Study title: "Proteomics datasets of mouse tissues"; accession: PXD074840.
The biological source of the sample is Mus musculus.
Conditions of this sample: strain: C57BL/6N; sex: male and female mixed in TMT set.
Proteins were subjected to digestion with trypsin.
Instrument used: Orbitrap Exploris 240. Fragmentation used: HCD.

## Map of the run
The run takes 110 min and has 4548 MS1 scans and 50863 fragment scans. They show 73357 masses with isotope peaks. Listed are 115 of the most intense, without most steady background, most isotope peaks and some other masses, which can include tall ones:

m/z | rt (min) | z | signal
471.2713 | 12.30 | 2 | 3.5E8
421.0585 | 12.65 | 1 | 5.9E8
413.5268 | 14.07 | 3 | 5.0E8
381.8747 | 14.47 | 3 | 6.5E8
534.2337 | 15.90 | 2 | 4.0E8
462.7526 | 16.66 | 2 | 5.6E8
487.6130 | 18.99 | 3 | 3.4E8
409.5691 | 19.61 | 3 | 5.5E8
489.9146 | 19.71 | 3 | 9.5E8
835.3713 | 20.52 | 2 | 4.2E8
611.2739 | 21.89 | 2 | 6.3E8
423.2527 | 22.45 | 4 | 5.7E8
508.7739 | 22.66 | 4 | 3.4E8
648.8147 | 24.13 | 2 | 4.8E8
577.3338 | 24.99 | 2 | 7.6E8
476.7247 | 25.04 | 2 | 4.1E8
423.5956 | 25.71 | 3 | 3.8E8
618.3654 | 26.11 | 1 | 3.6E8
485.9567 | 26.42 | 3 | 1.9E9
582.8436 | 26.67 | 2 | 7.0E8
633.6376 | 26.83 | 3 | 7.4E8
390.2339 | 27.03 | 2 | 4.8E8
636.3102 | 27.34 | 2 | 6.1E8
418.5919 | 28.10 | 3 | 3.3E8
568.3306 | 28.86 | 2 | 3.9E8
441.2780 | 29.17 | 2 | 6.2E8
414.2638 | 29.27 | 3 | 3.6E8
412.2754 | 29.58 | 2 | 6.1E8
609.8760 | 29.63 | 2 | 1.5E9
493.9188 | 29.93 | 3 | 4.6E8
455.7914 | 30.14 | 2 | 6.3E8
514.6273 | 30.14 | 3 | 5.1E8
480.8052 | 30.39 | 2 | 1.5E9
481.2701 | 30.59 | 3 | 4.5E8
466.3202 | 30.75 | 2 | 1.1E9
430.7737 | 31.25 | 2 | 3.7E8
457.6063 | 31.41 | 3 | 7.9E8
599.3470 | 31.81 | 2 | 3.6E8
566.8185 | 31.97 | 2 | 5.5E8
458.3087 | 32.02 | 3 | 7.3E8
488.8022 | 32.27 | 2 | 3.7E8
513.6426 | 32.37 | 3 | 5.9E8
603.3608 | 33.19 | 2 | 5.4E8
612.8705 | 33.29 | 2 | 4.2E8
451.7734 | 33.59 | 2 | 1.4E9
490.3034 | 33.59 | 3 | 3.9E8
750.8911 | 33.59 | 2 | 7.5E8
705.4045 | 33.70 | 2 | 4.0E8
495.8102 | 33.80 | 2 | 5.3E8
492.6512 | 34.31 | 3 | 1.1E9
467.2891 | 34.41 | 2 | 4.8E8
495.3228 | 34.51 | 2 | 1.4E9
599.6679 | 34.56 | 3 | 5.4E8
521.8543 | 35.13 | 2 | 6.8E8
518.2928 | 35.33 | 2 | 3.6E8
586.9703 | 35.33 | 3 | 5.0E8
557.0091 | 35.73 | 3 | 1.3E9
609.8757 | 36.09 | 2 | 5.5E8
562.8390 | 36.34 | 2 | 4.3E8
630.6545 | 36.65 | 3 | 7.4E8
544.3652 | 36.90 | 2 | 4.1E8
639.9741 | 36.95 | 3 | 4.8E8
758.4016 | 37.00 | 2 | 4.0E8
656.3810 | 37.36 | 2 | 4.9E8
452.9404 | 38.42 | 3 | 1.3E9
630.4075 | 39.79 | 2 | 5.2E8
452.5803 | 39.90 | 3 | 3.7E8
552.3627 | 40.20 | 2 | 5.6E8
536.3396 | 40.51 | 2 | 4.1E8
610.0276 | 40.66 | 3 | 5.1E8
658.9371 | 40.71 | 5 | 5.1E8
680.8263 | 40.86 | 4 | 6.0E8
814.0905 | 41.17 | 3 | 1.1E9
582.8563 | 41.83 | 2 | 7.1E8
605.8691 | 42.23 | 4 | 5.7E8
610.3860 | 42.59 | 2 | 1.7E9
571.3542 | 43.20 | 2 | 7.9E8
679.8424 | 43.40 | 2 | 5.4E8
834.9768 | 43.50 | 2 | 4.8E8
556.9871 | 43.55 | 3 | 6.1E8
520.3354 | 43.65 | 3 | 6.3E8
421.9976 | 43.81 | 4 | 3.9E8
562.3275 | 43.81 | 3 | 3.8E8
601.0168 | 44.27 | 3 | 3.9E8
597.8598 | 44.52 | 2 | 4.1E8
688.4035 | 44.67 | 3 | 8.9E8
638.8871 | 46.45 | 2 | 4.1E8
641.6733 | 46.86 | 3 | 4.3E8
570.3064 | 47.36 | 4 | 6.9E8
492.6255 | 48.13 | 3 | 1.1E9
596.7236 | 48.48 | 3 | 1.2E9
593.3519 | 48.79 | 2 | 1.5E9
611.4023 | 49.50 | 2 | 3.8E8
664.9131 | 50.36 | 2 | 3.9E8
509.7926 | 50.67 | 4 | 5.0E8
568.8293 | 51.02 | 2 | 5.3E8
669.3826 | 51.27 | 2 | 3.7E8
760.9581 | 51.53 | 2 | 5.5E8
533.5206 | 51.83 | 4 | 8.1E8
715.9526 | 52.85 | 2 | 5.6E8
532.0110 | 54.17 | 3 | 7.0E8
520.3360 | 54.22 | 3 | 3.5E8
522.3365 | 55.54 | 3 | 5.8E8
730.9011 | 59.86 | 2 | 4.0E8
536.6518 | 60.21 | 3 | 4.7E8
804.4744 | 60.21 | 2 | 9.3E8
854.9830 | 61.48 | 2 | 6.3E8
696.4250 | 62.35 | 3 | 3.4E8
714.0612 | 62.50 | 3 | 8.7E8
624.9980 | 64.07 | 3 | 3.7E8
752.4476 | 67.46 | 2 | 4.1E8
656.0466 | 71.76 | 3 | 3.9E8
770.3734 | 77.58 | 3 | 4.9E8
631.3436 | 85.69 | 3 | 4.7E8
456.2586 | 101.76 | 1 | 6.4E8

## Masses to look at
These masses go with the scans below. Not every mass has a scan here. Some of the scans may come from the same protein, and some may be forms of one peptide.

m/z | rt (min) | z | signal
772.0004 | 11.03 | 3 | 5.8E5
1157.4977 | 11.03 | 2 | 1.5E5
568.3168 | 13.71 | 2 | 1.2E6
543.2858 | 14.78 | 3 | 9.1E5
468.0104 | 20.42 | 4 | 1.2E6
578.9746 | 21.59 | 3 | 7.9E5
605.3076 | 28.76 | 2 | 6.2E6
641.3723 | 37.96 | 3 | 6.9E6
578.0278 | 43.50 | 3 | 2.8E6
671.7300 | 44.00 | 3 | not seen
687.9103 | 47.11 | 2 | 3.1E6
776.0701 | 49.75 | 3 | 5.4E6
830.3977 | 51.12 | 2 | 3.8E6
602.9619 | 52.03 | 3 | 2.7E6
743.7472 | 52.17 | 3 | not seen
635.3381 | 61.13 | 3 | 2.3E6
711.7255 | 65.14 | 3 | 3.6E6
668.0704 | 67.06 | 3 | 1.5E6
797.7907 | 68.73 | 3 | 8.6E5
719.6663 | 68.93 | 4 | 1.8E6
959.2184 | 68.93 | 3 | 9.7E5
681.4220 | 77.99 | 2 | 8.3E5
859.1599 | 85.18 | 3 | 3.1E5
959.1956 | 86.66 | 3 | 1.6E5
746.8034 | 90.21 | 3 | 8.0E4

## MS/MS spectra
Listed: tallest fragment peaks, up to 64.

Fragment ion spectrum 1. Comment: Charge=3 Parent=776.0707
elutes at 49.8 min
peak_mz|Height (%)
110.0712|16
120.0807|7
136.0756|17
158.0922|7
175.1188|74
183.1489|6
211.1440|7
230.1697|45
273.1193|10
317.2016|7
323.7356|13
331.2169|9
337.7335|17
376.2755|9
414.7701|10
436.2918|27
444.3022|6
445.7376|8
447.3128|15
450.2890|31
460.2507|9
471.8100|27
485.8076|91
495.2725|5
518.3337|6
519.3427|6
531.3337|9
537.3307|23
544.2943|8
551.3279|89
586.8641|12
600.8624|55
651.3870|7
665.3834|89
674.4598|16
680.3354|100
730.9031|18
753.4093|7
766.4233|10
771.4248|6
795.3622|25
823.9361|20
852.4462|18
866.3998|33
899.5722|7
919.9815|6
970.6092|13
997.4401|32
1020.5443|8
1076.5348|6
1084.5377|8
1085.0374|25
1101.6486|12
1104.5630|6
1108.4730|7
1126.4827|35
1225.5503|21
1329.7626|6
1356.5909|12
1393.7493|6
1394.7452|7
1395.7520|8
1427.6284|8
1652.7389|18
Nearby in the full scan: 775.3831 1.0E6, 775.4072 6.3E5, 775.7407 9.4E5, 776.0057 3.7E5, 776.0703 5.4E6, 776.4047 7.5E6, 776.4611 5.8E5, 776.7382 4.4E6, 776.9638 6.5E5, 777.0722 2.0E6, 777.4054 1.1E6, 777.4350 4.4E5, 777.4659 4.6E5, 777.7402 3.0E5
Peptide matches:
* (tmt)-SK(tmt)PGAAMVEMADGYAVDR: confident, 99%
Fragment assignments: 175.1188 -> y1; 460.2507 -> y4; 680.3354 -> y6; 795.3622 -> y7; 866.3998 -> y8; 997.4401 -> y9; 1126.4827 -> y10; 1225.5503 -> y11; 1356.5909 -> y12; 1427.6284 -> y13; 1652.7389 -> y16; 317.2016 -> b1; 674.4598 -> b2; 337.7335 -> b2++; 414.7701 -> b4++; 899.5722 -> b5; 450.2890 -> b5++; 970.6092 -> b6; 485.8076 -> b6++; 1101.6486 -> b7; 551.3279 -> b7++; 600.8624 -> b8++; 1329.7626 -> b9; 665.3834 -> b9++; 730.9031 -> b10++; 766.4233 -> b11++; 823.9361 -> b12++; 852.4462 -> b13++; 1076.5348 -> b17++; 158.0922 -> y1-NH3; 273.1193 -> y2-NH3; 1108.4730 -> y10-H2O; 136.0756 -> imm Y; 230.1697 -> intact tag

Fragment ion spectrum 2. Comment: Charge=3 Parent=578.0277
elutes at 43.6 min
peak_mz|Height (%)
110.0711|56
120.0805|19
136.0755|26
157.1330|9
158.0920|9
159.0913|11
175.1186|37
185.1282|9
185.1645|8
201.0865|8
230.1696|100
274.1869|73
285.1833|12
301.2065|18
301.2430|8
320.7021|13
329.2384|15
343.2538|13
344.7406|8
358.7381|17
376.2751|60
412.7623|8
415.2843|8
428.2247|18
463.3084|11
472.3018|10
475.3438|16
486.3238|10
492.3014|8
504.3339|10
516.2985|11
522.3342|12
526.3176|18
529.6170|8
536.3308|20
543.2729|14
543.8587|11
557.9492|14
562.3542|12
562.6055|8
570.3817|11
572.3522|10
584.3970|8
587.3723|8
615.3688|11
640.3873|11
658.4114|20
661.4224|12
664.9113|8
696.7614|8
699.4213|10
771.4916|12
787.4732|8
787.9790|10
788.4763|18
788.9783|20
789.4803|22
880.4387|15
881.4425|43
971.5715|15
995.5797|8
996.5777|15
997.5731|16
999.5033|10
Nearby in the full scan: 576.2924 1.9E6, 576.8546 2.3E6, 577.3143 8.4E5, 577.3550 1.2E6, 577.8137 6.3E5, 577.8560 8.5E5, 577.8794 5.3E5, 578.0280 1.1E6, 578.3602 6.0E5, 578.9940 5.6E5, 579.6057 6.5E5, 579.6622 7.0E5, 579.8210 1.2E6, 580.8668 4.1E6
Peptide matches:
* (tmt)-K(tmt)EINQWVK(tmt): confident, 99%
Fragment assignments: 376.2751 -> y1; 475.3438 -> y2; 661.4224 -> y3; 789.4803 -> y4; 358.7381 -> b2++; 415.2843 -> b3++; 472.3018 -> b4++; 536.3308 -> b5++; 572.3522 -> prec-NH3+++; 159.0913 -> imm W; 230.1696 -> intact tag

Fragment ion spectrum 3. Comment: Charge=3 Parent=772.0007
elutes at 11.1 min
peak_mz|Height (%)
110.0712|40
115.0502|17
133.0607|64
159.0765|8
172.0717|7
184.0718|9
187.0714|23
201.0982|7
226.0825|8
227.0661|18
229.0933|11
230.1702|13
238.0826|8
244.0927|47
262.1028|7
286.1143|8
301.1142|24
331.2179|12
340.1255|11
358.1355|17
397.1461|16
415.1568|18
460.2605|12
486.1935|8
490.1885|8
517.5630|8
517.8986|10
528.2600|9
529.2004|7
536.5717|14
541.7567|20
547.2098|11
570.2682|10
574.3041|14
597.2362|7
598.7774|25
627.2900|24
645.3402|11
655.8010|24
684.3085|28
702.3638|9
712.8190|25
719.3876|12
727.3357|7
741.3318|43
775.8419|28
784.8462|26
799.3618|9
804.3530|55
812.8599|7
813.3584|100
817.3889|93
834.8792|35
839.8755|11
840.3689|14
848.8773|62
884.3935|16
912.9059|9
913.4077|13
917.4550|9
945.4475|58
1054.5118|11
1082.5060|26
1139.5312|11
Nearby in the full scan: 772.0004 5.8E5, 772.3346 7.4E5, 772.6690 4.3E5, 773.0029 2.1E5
Peptide matches:
* (tmt)-TENAGDQHGGGGGGGSGAAGGGGGEN: confident, 99%
Fragment assignments: 133.0607 -> y1; 262.1028 -> y2; 490.1885 -> y6; 547.2098 -> y7; 331.2179 -> b1; 460.2605 -> b2; 574.3041 -> b3; 645.3402 -> b4; 702.3638 -> b5; 817.3889 -> b6; 945.4475 -> b7; 1082.5060 -> b8; 541.7567 -> b8++; 1139.5312 -> b9; 570.2682 -> b9++; 598.7774 -> b10++; 627.2900 -> b11++; 655.8010 -> b12++; 684.3085 -> b13++; 712.8190 -> b14++; 741.3318 -> b15++; 784.8462 -> b16++; 813.3584 -> b17++; 848.8773 -> b18++; 884.3935 -> b19++; 912.9059 -> b20++; 115.0502 -> y1-H2O; 244.0927 -> y2-H2O; 301.1142 -> y3-H2O; 358.1355 -> y4-H2O; 415.1568 -> y5-H2O; 529.2004 -> y7-H2O; 775.8419 -> b16-H2O++; 804.3530 -> b17-H2O++; 839.8755 -> b18-H2O++; 840.3689 -> b18-NH3++; 917.4550 -> a7; 1054.5118 -> a8; 159.0765 -> GE-CO internal; 172.0717 -> GGG internal; 187.0714 -> GE internal; 229.0933 -> GGGG internal; 110.0712 -> imm H; 230.1702 -> intact tag; 913.4077 -> b20++ M+1

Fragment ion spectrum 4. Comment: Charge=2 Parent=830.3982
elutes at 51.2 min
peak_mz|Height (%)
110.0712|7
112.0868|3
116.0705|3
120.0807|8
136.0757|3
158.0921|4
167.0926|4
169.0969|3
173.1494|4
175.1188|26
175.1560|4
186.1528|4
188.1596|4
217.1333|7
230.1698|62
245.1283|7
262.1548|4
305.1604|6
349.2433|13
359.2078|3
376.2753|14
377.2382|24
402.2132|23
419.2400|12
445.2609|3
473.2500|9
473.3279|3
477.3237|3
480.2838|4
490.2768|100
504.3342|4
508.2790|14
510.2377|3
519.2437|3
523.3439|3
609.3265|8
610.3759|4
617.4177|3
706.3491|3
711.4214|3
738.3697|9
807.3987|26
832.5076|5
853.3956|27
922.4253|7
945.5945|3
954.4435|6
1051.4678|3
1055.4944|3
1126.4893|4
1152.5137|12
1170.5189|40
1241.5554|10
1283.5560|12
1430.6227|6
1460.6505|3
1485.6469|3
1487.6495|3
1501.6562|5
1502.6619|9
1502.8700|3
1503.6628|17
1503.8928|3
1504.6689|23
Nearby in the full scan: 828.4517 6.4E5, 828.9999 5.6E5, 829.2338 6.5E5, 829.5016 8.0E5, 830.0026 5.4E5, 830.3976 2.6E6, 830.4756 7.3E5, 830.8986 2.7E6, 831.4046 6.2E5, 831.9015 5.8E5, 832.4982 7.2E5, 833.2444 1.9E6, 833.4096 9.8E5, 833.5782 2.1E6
Peptide matches:
* (tmt)-FMTEDTTDAPFR: confident, 99%
Fragment assignments: 175.1188 -> y1; 419.2400 -> y3; 490.2768 -> y4; 706.3491 -> y6; 807.3987 -> y7; 922.4253 -> y8; 1051.4678 -> y9; 1152.5137 -> y10; 1283.5560 -> y11; 377.2382 -> b1; 508.2790 -> b2; 609.3265 -> b3; 738.3697 -> b4; 853.3956 -> b5; 954.4435 -> b6; 1055.4944 -> b7; 1170.5189 -> b8; 1241.5554 -> b9; 158.0921 -> y1-NH3; 305.1604 -> y2-NH3; 402.2132 -> y3-NH3; 473.2500 -> y4-NH3; 349.2433 -> a1; 480.2838 -> a2; 169.0969 -> AP internal; 217.1333 -> PF-CO internal; 245.1283 -> PF internal; 112.0868 -> imm R-NH3; 120.0807 -> imm F; 230.1698 -> intact tag

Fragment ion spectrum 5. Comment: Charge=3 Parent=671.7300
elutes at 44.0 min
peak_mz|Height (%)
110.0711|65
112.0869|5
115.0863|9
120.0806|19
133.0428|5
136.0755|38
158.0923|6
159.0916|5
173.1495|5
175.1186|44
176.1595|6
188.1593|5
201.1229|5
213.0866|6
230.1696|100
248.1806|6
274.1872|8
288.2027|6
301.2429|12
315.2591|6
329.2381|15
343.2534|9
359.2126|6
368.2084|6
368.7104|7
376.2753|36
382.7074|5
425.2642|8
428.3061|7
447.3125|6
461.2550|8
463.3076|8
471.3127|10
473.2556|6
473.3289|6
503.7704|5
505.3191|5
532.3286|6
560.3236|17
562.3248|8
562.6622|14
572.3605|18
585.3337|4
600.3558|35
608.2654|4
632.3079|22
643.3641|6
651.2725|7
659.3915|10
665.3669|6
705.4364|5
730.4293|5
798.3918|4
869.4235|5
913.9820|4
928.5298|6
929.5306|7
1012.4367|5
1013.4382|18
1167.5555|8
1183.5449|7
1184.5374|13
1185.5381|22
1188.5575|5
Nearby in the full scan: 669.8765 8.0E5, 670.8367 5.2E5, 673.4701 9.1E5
Peptide matches: no confident match

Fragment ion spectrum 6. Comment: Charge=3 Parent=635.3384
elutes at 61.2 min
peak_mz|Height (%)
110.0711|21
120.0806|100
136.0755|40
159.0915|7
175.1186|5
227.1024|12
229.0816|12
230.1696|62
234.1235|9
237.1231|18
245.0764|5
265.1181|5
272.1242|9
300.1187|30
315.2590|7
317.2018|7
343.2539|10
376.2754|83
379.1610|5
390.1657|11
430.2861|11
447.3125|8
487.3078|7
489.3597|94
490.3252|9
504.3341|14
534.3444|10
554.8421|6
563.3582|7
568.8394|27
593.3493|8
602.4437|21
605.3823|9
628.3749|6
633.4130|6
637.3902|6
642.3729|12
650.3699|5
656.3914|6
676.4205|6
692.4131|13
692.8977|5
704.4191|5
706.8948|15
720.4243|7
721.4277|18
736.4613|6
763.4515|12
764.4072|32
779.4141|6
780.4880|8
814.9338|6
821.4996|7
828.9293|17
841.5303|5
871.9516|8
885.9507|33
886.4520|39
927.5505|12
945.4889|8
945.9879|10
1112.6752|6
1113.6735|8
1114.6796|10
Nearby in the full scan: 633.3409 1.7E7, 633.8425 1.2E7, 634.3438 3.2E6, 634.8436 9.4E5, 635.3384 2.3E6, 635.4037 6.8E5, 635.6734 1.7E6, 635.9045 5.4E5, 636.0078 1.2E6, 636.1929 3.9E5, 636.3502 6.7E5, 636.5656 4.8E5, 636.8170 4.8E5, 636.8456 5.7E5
Peptide matches:
* TYNFLPEYLASTQK(tmt): confident, 99%
Fragment assignments: 376.2754 -> y1; 504.3341 -> y2; 605.3823 -> y3; 692.4131 -> y4; 763.4515 -> y5; 265.1181 -> b2; 379.1610 -> b3; 487.3078 -> y2-NH3; 237.1231 -> a2; 390.1657 -> PEY internal; 120.0806 -> imm F; 136.0755 -> imm Y; 230.1696 -> intact tag

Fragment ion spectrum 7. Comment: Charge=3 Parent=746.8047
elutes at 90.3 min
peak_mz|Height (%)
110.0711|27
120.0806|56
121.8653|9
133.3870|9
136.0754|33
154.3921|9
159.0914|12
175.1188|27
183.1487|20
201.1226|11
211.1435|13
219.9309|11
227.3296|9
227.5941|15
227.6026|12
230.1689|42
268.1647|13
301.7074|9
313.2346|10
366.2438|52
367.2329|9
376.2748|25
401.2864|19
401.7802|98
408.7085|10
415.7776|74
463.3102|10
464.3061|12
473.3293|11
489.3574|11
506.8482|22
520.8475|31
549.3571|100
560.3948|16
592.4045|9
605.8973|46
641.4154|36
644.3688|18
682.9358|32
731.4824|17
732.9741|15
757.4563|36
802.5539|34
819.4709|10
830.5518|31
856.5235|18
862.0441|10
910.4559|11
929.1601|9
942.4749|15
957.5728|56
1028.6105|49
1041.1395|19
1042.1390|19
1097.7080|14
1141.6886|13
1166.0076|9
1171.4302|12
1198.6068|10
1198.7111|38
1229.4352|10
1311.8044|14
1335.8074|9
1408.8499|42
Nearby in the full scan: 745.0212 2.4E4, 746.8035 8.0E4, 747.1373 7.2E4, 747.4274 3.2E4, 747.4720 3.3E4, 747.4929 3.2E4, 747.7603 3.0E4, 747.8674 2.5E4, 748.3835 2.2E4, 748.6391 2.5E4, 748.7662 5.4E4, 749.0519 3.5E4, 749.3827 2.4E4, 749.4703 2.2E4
Peptide matches:
* (tmt)-K(tmt)GSVPLGLATVLQDLLR: confident, 99%
Fragment assignments: 175.1188 -> y1; 401.2864 -> y3; 644.3688 -> y5; 757.4563 -> y6; 856.5235 -> y7; 957.5728 -> y8; 1028.6105 -> y9; 1141.6886 -> y10; 1198.7111 -> y11; 1311.8044 -> y12; 1408.8499 -> y13; 731.4824 -> b3; 366.2438 -> b3++; 830.5518 -> b4; 415.7776 -> b4++; 464.3061 -> b5++; 520.8475 -> b6++; 1097.7080 -> b7; 549.3571 -> b7++; 605.8973 -> b8++; 641.4154 -> b9++; 862.0441 -> b13++; 682.9358 -> b10-H2O++; 802.5539 -> a4; 183.1487 -> PL-CO internal; 201.1226 -> TV internal; 211.1435 -> PL internal; 268.1647 -> PLG internal; 367.2329 -> VPLG internal; 230.1689 -> intact tag

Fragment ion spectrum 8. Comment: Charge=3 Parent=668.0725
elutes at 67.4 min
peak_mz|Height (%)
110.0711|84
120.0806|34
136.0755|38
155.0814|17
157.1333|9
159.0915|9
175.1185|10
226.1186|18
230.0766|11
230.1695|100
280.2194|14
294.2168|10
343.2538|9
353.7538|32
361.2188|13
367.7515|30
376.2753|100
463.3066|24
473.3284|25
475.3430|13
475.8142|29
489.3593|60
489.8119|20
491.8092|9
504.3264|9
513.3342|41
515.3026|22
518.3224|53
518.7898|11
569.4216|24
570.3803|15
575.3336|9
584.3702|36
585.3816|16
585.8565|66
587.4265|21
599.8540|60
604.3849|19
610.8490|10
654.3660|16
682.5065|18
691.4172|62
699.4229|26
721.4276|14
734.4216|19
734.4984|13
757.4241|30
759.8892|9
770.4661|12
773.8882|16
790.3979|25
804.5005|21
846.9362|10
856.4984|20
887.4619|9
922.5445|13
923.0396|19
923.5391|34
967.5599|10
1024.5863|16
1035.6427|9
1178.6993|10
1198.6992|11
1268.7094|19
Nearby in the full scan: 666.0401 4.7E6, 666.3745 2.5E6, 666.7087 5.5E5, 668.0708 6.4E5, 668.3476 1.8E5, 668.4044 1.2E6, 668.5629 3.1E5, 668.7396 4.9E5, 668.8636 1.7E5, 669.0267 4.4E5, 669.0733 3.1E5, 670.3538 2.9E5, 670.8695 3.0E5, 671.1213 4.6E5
Peptide matches:
* (tmt)-K(tmt)FPFGYISDLK(tmt): confident, 99%
Fragment assignments: 376.2753 -> y1; 489.3593 -> y2; 604.3849 -> y3; 691.4172 -> y4; 804.5005 -> y5; 967.5599 -> y6; 1024.5863 -> y7; 1268.7094 -> y9; 587.4265 -> b1; 294.2168 -> b1++; 734.4984 -> b2; 367.7515 -> b2++; 489.8119 -> b4++; 1035.6427 -> b5; 518.3224 -> b5++; 1198.6992 -> b6; 599.8540 -> b6++; 757.4241 -> b9++; 120.0806 -> imm F; 136.0755 -> imm Y; 230.1695 -> intact tag

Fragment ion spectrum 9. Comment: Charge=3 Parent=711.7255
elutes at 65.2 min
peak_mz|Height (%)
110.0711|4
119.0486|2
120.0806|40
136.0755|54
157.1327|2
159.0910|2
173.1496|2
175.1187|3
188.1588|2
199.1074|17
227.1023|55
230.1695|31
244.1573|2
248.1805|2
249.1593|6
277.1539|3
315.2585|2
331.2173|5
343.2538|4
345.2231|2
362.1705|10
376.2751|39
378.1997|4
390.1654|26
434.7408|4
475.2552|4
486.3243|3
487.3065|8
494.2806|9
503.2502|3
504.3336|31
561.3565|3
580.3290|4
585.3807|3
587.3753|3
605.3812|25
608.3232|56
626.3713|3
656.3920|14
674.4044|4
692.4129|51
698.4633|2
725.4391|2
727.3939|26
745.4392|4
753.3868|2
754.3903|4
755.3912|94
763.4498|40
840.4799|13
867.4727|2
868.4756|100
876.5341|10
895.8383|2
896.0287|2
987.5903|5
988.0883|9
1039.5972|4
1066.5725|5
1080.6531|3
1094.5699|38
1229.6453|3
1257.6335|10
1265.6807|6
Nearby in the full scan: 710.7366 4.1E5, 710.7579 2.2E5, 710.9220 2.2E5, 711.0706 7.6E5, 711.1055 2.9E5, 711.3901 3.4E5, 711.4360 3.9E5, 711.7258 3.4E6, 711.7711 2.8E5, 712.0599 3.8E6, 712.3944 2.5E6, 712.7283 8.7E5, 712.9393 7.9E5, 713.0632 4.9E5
Compared with scan 6, the neutral mass is about 229.16 Da heavier. The peaks in common include that scan's y1, y2, y3, y4 and y5. Shifted by that mass: scan 6's b2 to 494.2806, b3 to 608.3232.
Peptide matches:
* (tmt)-TYNFLPEYLASTQK(tmt): confident, 99%
Fragment assignments: 376.2751 -> y1; 504.3336 -> y2; 605.3812 -> y3; 692.4129 -> y4; 763.4498 -> y5; 876.5341 -> y6; 1039.5972 -> y7; 1265.6807 -> y9; 331.2173 -> b1; 494.2806 -> b2; 608.3232 -> b3; 755.3912 -> b4; 868.4756 -> b5; 1094.5699 -> b7; 1257.6335 -> b8; 486.3243 -> y2-H2O; 487.3065 -> y2-NH3; 244.1573 -> y2-NH3++; 587.3753 -> y3-H2O; 674.4044 -> y4-H2O; 745.4392 -> y5-H2O; 580.3290 -> a3; 727.3939 -> a4; 840.4799 -> a5; 1066.5725 -> a7; 1229.6453 -> a8; 199.1074 -> PE-CO internal; 227.1023 -> PE internal; 249.1593 -> YL-CO internal; 277.1539 -> YL internal; 390.1654 -> PEY internal; 503.2502 -> LPEY internal; 120.0806 -> imm F; 136.0755 -> imm Y; 230.1695 -> intact tag

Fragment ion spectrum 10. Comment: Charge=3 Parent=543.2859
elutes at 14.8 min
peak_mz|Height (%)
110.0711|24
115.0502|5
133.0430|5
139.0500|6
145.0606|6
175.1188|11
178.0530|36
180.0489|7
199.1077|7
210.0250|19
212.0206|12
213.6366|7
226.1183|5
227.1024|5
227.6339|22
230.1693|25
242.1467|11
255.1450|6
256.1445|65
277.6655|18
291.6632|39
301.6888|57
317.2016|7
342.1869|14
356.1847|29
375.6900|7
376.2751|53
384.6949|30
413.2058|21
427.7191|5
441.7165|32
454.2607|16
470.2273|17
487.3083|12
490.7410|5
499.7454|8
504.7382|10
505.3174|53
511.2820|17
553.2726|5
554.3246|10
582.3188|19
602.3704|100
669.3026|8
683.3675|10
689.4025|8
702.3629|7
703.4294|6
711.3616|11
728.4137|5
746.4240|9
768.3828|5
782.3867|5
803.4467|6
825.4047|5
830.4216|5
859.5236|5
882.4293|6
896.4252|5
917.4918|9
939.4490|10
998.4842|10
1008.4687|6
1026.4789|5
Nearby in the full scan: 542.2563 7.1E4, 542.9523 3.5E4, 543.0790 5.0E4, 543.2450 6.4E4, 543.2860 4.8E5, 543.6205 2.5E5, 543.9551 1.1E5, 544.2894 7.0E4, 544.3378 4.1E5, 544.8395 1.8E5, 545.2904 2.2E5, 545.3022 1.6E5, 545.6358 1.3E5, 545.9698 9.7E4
Peptide matches:
* (tmt)-SHGAEGGGGSPEK(tmt): confident, 99%
Fragment assignments: 376.2751 -> y1; 505.3174 -> y2; 602.3704 -> y3; 301.6888 -> y3++; 689.4025 -> y4; 746.4240 -> y5; 803.4467 -> y6; 917.4918 -> y8; 317.2016 -> b1; 454.2607 -> b2; 227.6339 -> b2++; 511.2820 -> b3; 256.1445 -> b3++; 582.3188 -> b4; 291.6632 -> b4++; 711.3616 -> b5; 356.1847 -> b5++; 768.3828 -> b6; 384.6949 -> b6++; 825.4047 -> b7; 413.2058 -> b7++; 882.4293 -> b8; 441.7165 -> b8++; 939.4490 -> b9; 470.2273 -> b9++; 1026.4789 -> b10; 487.3083 -> y2-H2O; 728.4137 -> y5-H2O; 375.6900 -> b6-H2O++; 1008.4687 -> b10-H2O; 504.7382 -> b10-H2O++; 554.3246 -> a4; 683.3675 -> a5; 998.4842 -> a10; 115.0502 -> GG internal; 145.0606 -> GS internal; 199.1077 -> PE-CO internal; 227.1024 -> PE internal; 110.0711 -> imm H; 230.1693 -> intact tag

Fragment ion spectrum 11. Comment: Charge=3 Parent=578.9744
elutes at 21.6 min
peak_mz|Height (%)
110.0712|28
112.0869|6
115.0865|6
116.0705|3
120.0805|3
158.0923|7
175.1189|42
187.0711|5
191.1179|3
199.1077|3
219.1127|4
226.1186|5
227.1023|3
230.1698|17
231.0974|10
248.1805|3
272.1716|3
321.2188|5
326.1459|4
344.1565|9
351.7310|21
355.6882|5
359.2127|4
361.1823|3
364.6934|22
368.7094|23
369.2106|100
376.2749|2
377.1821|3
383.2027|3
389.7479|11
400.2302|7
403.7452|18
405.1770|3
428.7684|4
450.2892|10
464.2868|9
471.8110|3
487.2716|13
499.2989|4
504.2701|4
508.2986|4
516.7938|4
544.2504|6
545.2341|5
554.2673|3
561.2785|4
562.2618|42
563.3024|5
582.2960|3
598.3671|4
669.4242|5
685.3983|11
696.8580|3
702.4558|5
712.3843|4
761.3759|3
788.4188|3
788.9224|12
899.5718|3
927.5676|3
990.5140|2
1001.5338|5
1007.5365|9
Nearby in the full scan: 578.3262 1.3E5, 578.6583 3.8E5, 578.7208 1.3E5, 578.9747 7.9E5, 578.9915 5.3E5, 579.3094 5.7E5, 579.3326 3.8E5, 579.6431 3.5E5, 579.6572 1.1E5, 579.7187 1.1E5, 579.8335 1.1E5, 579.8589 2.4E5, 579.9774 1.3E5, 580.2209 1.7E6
Peptide matches: unidentified

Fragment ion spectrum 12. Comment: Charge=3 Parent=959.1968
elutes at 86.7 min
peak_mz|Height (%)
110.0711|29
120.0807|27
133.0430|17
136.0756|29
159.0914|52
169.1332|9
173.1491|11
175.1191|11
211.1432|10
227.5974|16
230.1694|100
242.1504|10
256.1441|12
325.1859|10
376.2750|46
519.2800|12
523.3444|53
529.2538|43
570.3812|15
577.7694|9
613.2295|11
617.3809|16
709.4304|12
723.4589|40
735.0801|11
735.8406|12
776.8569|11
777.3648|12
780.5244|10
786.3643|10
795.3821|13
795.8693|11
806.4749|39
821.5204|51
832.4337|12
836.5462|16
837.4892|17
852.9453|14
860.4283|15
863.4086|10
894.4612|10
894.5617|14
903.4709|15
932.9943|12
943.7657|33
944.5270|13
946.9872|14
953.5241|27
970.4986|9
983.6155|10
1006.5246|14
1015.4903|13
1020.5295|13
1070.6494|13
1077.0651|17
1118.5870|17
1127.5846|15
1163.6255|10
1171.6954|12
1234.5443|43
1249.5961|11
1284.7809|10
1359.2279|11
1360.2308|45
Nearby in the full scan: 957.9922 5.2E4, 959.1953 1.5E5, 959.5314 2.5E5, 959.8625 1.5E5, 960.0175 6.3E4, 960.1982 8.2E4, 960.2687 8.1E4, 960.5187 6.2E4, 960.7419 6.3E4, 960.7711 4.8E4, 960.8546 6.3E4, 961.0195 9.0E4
Peptide matches:
* (tmt)-GMTENEVEDK(tmt)LTSFITVFK(tmt): confident, 98%
Fragment assignments: 376.2750 -> y1; 523.3444 -> y2; 723.4589 -> y4; 836.5462 -> y5; 983.6155 -> y6; 1070.6494 -> y7; 1171.6954 -> y8; 1284.7809 -> y9; 821.5204 -> y10++; 519.2800 -> b3; 1234.5443 -> b9; 852.9453 -> b11++; 903.4709 -> b12++; 946.9872 -> b13++; 1020.5295 -> b14++; 1077.0651 -> b15++; 1127.5846 -> b16++; 894.4612 -> b12-H2O++; 1118.5870 -> b16-H2O++; 953.5241 -> prec-NH3+++; 120.0807 -> imm F; 230.1694 -> intact tag

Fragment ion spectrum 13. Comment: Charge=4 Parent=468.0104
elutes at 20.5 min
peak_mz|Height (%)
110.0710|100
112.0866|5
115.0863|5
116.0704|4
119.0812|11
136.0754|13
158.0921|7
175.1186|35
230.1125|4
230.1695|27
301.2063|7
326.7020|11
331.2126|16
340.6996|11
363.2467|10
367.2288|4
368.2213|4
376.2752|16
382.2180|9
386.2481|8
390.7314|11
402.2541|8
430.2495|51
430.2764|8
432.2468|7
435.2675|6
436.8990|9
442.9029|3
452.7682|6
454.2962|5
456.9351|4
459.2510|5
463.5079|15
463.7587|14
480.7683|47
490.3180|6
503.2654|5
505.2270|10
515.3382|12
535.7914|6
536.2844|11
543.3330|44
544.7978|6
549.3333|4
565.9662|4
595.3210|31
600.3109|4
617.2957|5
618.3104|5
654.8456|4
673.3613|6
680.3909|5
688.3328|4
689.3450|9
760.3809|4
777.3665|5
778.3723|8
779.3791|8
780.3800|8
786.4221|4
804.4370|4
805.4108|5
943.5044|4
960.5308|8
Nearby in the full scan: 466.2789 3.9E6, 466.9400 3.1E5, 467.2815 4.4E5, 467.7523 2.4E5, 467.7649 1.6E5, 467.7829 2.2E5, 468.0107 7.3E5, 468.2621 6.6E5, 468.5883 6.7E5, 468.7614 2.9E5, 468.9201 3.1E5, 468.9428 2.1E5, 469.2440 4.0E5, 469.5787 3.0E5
Peptide matches:
* (tmt)-AEIHTQPSDK(tmt)ER: confident, 99%
Fragment assignments: 175.1186 -> y1; 331.2126 -> y3++; 432.2468 -> y5++; 960.5308 -> y6; 480.7683 -> y6++; 544.7978 -> y7++; 595.3210 -> y8++; 442.9029 -> y9+++; 301.2063 -> b1; 430.2495 -> b2; 543.3330 -> b3; 680.3909 -> b4; 340.6996 -> b4++; 158.0921 -> y1-NH3; 943.5044 -> y6-NH3; 535.7914 -> y7-H2O++; 536.2844 -> y7-NH3++; 654.8456 -> y9-H2O++; 382.2180 -> b5-H2O++; 402.2541 -> a2; 515.3382 -> a3; 463.5079 -> prec-H2O++++; 463.7587 -> prec-NH3++++; 230.1125 -> TQ internal; 786.4221 -> PSDK(tmt)E internal; 110.0710 -> imm H; 112.0866 -> imm R-NH3; 230.1695 -> intact tag

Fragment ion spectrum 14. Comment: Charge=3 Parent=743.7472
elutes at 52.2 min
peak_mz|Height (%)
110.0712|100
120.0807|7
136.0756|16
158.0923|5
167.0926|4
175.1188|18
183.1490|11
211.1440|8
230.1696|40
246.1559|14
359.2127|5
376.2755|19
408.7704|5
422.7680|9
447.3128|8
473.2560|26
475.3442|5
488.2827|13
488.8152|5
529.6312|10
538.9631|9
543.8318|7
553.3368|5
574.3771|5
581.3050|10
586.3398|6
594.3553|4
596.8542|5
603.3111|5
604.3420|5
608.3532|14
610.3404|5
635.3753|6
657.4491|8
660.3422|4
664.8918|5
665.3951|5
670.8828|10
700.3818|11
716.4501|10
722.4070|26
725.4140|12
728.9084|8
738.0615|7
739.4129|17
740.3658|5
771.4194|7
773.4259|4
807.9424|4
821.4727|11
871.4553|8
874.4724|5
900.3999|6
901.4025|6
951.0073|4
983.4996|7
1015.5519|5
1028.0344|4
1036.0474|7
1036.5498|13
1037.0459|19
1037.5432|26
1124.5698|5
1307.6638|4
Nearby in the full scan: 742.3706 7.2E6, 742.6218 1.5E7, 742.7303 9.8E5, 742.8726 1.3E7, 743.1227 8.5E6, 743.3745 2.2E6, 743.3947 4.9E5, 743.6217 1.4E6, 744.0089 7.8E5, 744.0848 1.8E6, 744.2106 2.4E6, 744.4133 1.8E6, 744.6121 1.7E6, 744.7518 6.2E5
Peptide matches:
* (tmt)-FK(tmt)IEESYTLNSNLGR: confident, 99%
Fragment assignments: 175.1188 -> y1; 660.3422 -> y6; 773.4259 -> y7; 874.4724 -> y8; 1037.5432 -> y9; 1124.5698 -> y10; 488.8152 -> b4++; 553.3368 -> b5++; 596.8542 -> b6++; 728.9084 -> b8++; 158.0923 -> y1-NH3; 120.0807 -> imm F; 136.0756 -> imm Y; 230.1696 -> intact tag
Apparently also in the isolation window: (tmt)-GADINAPDK(tmt)HHITPLLSAVYEGHVSC(cam)VK(tmt) [z=5] - 376.2755 -> y1; 473.2560 -> b3; 475.3442 -> y2; 586.3398 -> b4; 635.3753 -> y3; 700.3818 -> b5; 722.4070 -> y4; 771.4194 -> b6; 821.4727 -> y5; 983.4996 -> b8; 1015.5519 -> y7; 1307.6638 -> y9

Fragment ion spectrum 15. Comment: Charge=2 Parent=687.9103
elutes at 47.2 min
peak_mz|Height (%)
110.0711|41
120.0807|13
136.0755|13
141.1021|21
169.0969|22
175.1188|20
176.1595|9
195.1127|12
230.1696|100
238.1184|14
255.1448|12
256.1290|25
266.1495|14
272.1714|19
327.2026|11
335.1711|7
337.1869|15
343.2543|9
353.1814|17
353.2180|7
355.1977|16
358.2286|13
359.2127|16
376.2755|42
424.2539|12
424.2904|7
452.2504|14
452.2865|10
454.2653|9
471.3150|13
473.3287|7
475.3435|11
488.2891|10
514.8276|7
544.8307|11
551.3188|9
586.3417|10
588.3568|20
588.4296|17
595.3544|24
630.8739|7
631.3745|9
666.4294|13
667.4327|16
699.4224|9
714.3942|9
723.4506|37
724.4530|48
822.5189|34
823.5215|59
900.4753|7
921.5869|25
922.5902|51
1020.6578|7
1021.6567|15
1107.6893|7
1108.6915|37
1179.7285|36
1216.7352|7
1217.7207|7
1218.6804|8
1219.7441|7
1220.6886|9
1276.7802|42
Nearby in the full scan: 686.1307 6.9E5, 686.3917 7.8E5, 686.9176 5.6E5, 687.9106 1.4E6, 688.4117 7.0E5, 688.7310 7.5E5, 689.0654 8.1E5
Peptide matches:
* (tmt)-EINQWVK(tmt): probable, 90%
Fragment assignments: 376.2755 -> y1; 475.3435 -> y2; 359.2127 -> b1; 586.3417 -> b3; 714.3942 -> b4; 900.4753 -> b5; 230.1696 -> intact tag

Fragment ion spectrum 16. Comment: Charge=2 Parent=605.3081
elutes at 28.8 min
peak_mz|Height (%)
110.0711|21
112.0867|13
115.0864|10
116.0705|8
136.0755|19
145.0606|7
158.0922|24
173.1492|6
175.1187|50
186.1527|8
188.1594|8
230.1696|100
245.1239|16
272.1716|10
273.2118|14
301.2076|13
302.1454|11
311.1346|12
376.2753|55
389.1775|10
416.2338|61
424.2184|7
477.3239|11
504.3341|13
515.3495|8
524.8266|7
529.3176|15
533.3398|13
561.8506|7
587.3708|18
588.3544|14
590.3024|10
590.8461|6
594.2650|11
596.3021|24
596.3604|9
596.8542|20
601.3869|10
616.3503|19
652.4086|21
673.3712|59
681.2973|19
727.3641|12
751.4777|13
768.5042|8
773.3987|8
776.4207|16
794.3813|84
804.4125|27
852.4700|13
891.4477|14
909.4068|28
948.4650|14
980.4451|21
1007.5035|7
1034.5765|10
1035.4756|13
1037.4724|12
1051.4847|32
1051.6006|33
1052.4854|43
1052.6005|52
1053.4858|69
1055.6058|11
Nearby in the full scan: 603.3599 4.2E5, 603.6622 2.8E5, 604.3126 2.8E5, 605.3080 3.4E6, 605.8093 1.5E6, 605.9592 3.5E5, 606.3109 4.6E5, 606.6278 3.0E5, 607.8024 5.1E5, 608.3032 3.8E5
Peptide matches:
* (tmt)-ADLSGMSGSR: confident, 99%
Fragment assignments: 175.1187 -> y1; 594.2650 -> y6; 681.2973 -> y7; 794.3813 -> y8; 909.4068 -> y9; 301.2076 -> b1; 416.2338 -> b2; 529.3176 -> b3; 616.3503 -> b4; 673.3712 -> b5; 804.4125 -> b6; 891.4477 -> b7; 948.4650 -> b8; 158.0922 -> y1-NH3; 245.1239 -> y2-NH3; 302.1454 -> y3-NH3; 389.1775 -> y4-NH3; 273.2118 -> a1; 588.3544 -> a4; 776.4207 -> a6; 596.3021 -> prec-H2O++; 112.0867 -> imm R-NH3; 230.1696 -> intact tag

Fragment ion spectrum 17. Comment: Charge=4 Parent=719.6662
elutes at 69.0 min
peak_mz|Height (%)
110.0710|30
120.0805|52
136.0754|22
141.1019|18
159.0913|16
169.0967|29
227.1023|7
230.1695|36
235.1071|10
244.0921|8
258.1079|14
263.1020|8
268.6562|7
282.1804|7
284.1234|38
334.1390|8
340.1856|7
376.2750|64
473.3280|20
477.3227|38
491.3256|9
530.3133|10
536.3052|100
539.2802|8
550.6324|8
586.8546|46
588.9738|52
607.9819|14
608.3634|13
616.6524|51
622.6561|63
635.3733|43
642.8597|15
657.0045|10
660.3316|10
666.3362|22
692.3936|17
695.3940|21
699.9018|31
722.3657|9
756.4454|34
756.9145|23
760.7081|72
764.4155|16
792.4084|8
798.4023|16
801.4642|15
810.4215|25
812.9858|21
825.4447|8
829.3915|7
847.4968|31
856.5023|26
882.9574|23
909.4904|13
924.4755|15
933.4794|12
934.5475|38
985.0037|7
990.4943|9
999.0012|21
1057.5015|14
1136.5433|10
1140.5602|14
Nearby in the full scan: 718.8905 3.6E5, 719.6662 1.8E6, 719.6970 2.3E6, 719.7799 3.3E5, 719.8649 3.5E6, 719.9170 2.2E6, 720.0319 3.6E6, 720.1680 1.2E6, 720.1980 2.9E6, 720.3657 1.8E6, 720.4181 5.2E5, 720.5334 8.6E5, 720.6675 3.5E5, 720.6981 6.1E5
Peptide matches:
* (tmt)-GQTEGK(tmt)IPELLSVGVVDSMTK(tmt): confident, 99%
Fragment assignments: 376.2750 -> y1; 477.3227 -> y2; 608.3634 -> y3; 695.3940 -> y4; 810.4215 -> y5; 909.4904 -> y6; 530.3133 -> b6++; 586.8546 -> b7++; 699.9018 -> b9++; 756.4454 -> b10++; 812.9858 -> b11++; 856.5023 -> b12++; 934.5475 -> b14++; 792.4084 -> y5-H2O; 847.4968 -> b12-H2O++; 340.1856 -> IPE internal; 230.1695 -> intact tag

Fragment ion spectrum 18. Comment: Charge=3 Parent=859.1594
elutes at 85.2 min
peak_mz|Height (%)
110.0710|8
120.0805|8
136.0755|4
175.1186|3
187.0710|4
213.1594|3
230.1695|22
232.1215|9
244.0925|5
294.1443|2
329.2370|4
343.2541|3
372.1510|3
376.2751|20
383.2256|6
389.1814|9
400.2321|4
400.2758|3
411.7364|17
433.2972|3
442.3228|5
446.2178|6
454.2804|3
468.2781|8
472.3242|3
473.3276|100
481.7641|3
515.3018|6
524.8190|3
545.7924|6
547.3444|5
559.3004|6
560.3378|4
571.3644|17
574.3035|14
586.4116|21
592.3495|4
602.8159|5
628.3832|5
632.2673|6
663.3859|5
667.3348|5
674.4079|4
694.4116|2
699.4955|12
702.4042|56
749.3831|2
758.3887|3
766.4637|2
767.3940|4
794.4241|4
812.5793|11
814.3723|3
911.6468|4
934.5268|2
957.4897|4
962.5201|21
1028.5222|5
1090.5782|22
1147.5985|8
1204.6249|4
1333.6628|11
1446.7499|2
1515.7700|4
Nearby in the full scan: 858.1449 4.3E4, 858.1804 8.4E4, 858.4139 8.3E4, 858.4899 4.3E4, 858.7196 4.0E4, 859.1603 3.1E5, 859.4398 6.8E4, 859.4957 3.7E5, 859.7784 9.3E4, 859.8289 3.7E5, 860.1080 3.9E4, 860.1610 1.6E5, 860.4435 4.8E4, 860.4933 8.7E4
Peptide matches:
* (tmt)-VLEMPYQGGELSMVILLPK(tmt): confident, 99%
Fragment assignments: 376.2751 -> y1; 473.3276 -> y2; 586.4116 -> y3; 699.4955 -> y4; 812.5793 -> y5; 911.6468 -> y6; 329.2370 -> b1; 442.3228 -> b2; 571.3644 -> b3; 702.4042 -> b4; 962.5201 -> b6; 1090.5782 -> b7; 1147.5985 -> b8; 1204.6249 -> b9; 1333.6628 -> b10; 1446.7499 -> b11; 1515.7700 -> b12-H2O; 674.4079 -> a4; 934.5268 -> a6; 187.0710 -> GE internal; 213.1594 -> VI internal; 244.0925 -> GGE internal; 372.1510 -> QGGE internal; 389.1814 -> PYQ internal; 632.2673 -> PYQGGE internal; 136.0755 -> imm Y; 230.1695 -> intact tag

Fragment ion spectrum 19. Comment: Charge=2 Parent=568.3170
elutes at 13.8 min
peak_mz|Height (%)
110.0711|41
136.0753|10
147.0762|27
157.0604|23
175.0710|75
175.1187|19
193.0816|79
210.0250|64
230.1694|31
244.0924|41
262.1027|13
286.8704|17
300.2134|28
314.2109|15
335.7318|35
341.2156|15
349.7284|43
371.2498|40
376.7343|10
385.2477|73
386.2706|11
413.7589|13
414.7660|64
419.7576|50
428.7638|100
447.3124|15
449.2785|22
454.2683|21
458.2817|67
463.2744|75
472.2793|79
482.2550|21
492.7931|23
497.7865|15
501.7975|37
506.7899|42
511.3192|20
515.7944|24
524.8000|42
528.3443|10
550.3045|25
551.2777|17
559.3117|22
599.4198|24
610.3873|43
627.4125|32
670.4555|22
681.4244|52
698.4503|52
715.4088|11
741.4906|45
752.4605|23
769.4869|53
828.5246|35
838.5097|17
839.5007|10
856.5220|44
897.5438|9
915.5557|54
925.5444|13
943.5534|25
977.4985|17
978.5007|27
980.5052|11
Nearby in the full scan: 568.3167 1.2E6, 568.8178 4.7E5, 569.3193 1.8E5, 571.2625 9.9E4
Peptide matches:
* (tmt)-RAAVAASSSS: confident, 99%
Fragment assignments: 193.0816 -> y2; 386.2706 -> b1; 528.3443 -> b3; 627.4125 -> b4; 698.4503 -> b5; 349.7284 -> b5++; 769.4869 -> b6; 385.2477 -> b6++; 856.5220 -> b7; 428.7638 -> b7++; 943.5534 -> b8; 472.2793 -> b8++; 515.7944 -> b9++; 175.0710 -> y2-H2O; 262.1027 -> y3-H2O; 511.3192 -> b3-NH3; 610.3873 -> b4-NH3; 681.4244 -> b5-NH3; 341.2156 -> b5-NH3++; 752.4605 -> b6-NH3; 376.7343 -> b6-NH3++; 838.5097 -> b7-H2O; 419.7576 -> b7-H2O++; 925.5444 -> b8-H2O; 463.2744 -> b8-H2O++; 506.7899 -> b9-H2O++; 599.4198 -> a4; 670.4555 -> a5; 741.4906 -> a6; 828.5246 -> a7; 915.5557 -> a8; 559.3117 -> prec-H2O++; 230.1694 -> intact tag

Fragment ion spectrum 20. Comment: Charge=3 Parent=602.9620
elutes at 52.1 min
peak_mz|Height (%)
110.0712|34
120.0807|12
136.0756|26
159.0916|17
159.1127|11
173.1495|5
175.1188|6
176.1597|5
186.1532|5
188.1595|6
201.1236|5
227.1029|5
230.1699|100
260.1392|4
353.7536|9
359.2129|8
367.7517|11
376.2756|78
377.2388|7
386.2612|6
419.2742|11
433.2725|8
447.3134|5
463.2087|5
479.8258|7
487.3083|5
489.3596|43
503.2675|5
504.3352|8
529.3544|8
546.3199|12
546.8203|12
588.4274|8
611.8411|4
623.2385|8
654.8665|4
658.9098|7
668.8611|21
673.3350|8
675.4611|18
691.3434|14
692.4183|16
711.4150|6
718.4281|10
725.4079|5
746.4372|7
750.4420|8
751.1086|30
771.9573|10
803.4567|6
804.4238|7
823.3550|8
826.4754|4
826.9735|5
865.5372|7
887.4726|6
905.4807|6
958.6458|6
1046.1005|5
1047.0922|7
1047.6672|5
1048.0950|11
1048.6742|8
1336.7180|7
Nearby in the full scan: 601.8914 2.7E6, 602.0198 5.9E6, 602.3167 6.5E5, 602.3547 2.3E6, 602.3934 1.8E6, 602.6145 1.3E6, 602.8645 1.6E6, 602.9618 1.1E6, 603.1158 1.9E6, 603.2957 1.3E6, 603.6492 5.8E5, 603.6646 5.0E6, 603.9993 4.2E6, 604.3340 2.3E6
Peptide matches:
* (tmt)-VSLYYESLC(cam)GAC(cam)R: probable, 90%
Fragment assignments: 175.1188 -> y1; 463.2087 -> y4; 623.2385 -> y5; 823.3550 -> y7; 529.3544 -> b3; 692.4183 -> b4; 136.0756 -> imm Y; 230.1699 -> intact tag

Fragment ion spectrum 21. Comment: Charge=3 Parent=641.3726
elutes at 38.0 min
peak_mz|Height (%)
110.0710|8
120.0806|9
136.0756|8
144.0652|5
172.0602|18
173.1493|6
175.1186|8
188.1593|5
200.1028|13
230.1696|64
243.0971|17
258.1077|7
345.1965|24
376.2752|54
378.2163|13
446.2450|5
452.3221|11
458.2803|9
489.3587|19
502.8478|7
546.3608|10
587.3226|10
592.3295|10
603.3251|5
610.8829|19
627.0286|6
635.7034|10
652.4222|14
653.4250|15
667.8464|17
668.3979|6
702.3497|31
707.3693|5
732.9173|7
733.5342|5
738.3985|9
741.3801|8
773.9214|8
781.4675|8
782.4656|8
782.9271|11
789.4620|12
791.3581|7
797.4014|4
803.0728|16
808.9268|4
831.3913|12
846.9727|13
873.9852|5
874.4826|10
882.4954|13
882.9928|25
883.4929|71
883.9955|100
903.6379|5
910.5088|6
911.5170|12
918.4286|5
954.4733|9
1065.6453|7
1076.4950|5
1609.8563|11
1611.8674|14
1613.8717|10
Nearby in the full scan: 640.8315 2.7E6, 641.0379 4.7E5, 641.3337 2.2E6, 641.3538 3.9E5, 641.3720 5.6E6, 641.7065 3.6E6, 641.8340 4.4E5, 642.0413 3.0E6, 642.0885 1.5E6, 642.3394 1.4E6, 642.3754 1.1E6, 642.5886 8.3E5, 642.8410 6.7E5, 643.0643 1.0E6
Peptide matches:
* (tmt)-DIEDESTGLK(tmt)K(tmt): confident, 99%
Fragment assignments: 376.2752 -> y1; 733.5342 -> y2; 903.6379 -> y4; 452.3221 -> y4++; 502.8478 -> y5++; 546.3608 -> y6++; 610.8829 -> y7++; 668.3979 -> y8++; 732.9173 -> y9++; 789.4620 -> y10++; 345.1965 -> b1; 458.2803 -> b2; 587.3226 -> b3; 702.3497 -> b4; 831.3913 -> b5; 918.4286 -> b6; 1076.4950 -> b8; 773.9214 -> b10++; 230.1696 -> intact tag

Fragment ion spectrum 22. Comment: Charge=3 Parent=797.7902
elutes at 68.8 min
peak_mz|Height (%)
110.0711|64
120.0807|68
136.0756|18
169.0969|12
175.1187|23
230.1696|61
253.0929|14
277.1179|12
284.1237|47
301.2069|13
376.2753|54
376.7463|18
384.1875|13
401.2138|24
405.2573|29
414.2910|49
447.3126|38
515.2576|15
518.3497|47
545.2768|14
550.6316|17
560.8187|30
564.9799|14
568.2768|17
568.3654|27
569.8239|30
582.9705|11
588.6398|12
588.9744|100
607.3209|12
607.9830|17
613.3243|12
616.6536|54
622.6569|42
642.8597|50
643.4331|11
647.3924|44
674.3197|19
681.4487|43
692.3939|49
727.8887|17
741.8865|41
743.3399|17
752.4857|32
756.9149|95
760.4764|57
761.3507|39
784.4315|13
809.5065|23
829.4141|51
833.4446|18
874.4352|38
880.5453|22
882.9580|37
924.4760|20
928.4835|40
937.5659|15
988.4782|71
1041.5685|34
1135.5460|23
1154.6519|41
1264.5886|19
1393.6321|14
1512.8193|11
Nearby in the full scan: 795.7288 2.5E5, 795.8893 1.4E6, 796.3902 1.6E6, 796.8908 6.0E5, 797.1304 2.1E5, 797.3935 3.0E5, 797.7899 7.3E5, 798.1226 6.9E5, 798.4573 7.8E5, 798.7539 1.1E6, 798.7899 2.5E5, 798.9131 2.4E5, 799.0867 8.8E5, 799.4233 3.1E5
Peptide matches: no peptide assigned
Several fragments fit a peptide of similar m/z: (tmt)-EADESLNFEEQILEAAK(tmt) [z=3] - 376.2753 -> y1; 447.3126 -> y2; 518.3497 -> y3; 545.2768 -> b3; 647.3924 -> y4; 674.3197 -> b4; 760.4764 -> y5; 761.3507 -> b5; 874.4352 -> b6; 988.4782 -> b7; 1135.5460 -> b8; 1264.5886 -> b9; 1393.6321 -> b10

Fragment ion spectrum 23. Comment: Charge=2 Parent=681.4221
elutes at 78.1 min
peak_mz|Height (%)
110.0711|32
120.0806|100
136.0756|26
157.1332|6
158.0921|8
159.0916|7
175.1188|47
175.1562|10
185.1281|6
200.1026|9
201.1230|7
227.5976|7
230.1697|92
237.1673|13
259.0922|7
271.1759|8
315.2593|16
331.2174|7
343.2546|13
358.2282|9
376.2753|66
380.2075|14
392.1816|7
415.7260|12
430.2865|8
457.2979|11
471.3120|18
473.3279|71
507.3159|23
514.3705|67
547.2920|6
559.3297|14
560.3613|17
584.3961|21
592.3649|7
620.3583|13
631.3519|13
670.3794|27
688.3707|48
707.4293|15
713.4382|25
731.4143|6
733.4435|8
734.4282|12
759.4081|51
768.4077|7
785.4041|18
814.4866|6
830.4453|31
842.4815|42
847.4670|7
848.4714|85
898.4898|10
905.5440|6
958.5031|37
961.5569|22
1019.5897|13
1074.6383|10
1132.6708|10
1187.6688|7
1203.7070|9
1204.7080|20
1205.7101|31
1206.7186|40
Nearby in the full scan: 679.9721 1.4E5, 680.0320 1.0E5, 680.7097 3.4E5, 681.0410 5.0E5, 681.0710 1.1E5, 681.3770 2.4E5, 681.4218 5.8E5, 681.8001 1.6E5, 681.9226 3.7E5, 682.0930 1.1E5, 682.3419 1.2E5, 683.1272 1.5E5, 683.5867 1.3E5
Peptide matches:
* (tmt)-LNYLDILLR: confident, 99%
Fragment assignments: 175.1188 -> y1; 514.3705 -> y4; 905.5440 -> y7; 1019.5897 -> y8; 343.2546 -> b1; 457.2979 -> b2; 620.3583 -> b3; 733.4435 -> b4; 848.4714 -> b5; 961.5569 -> b6; 1074.6383 -> b7; 158.0921 -> y1-NH3; 271.1759 -> y2-NH3; 315.2593 -> a1; 592.3649 -> a3; 392.1816 -> YLD internal; 136.0756 -> imm Y; 230.1697 -> intact tag

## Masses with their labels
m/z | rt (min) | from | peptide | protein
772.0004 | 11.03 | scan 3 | (tmt)-TENAGDQHGGGGGGGSGAAGGGGGEN | Hnrnpl
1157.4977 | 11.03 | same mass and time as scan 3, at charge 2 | (tmt)-TENAGDQHGGGGGGGSGAAGGGGGEN | Hnrnpl
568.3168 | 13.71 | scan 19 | (tmt)-RAAVAASSSS | Rpl37
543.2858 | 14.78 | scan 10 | (tmt)-SHGAEGGGGSPEK(tmt) | Mindy1
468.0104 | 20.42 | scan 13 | (tmt)-AEIHTQPSDK(tmt)ER | Uncharacterized protein (Q8BR82)
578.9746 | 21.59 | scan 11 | no label | -
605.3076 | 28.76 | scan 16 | (tmt)-ADLSGMSGSR | Serpinb1a (or a close relative)
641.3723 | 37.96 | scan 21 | (tmt)-DIEDESTGLK(tmt)K(tmt) | Serpinb1a (or a close relative)
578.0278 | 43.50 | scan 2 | (tmt)-K(tmt)EINQWVK(tmt) | Serpinb1a (or a close relative)
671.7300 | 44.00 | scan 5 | no label | -
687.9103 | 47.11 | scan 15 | (tmt)-EINQWVK(tmt) | Serpinb1a (or a close relative)
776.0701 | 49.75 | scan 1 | (tmt)-SK(tmt)PGAAMVEMADGYAVDR | Hnrnpl
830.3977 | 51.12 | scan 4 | (tmt)-FMTEDTTDAPFR | Serpinb1a
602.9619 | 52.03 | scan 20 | (tmt)-VSLYYESLC(cam)GAC(cam)R | Ifi30
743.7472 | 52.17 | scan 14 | (tmt)-FK(tmt)IEESYTLNSNLGR | Serpinb1a
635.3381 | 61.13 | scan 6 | TYNFLPEYLASTQK(tmt) | Serpinb1a
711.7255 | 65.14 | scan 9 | (tmt)-TYNFLPEYLASTQK(tmt) | Serpinb1a
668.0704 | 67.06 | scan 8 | (tmt)-K(tmt)FPFGYISDLK(tmt) | Serpinb1a (or a close relative)
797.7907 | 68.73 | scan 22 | no label | -
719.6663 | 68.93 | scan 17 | (tmt)-GQTEGK(tmt)IPELLSVGVVDSMTK(tmt) | Serpinb1a
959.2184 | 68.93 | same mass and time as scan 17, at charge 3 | (tmt)-GQTEGK(tmt)IPELLSVGVVDSMTK(tmt) | Serpinb1a
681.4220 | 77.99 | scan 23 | (tmt)-LNYLDILLR | Uncharacterized protein (Q8BR82)
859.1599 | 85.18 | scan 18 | (tmt)-VLEMPYQGGELSMVILLPK(tmt) | Serpinb1a
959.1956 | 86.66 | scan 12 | (tmt)-GMTENEVEDK(tmt)LTSFITVFK(tmt) | Cul2
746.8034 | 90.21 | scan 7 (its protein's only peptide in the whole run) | (tmt)-K(tmt)GSVPLGLATVLQDLLR | Chmp7 (rests on one peptide)

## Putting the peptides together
- Scans 1 and 3: 2 peptides of Heterogeneous nuclear ribonucleoprotein L (Hnrnpl, Q8R081). These scans cover residues 63-88 and 414-431 of its 586 residues.
- Scans 2, 4, 6, 8, 9, 14, 15, 16, 17, 18 and 21: 10 peptides of Leukocyte elastase inhibitor A (Serpinb1a, Q9D154). These scans cover residues 97-110, 130-158, 175-186, 203-213, 216-245, 276-290 and 302-311 of its 379 residues. 5 of the peptides could also come from a close relative.
- Scans 13 and 23: 2 peptides of Uncharacterized protein (Q8BR82). These scans cover residues 561-569 and 650-661 of its 666 residues.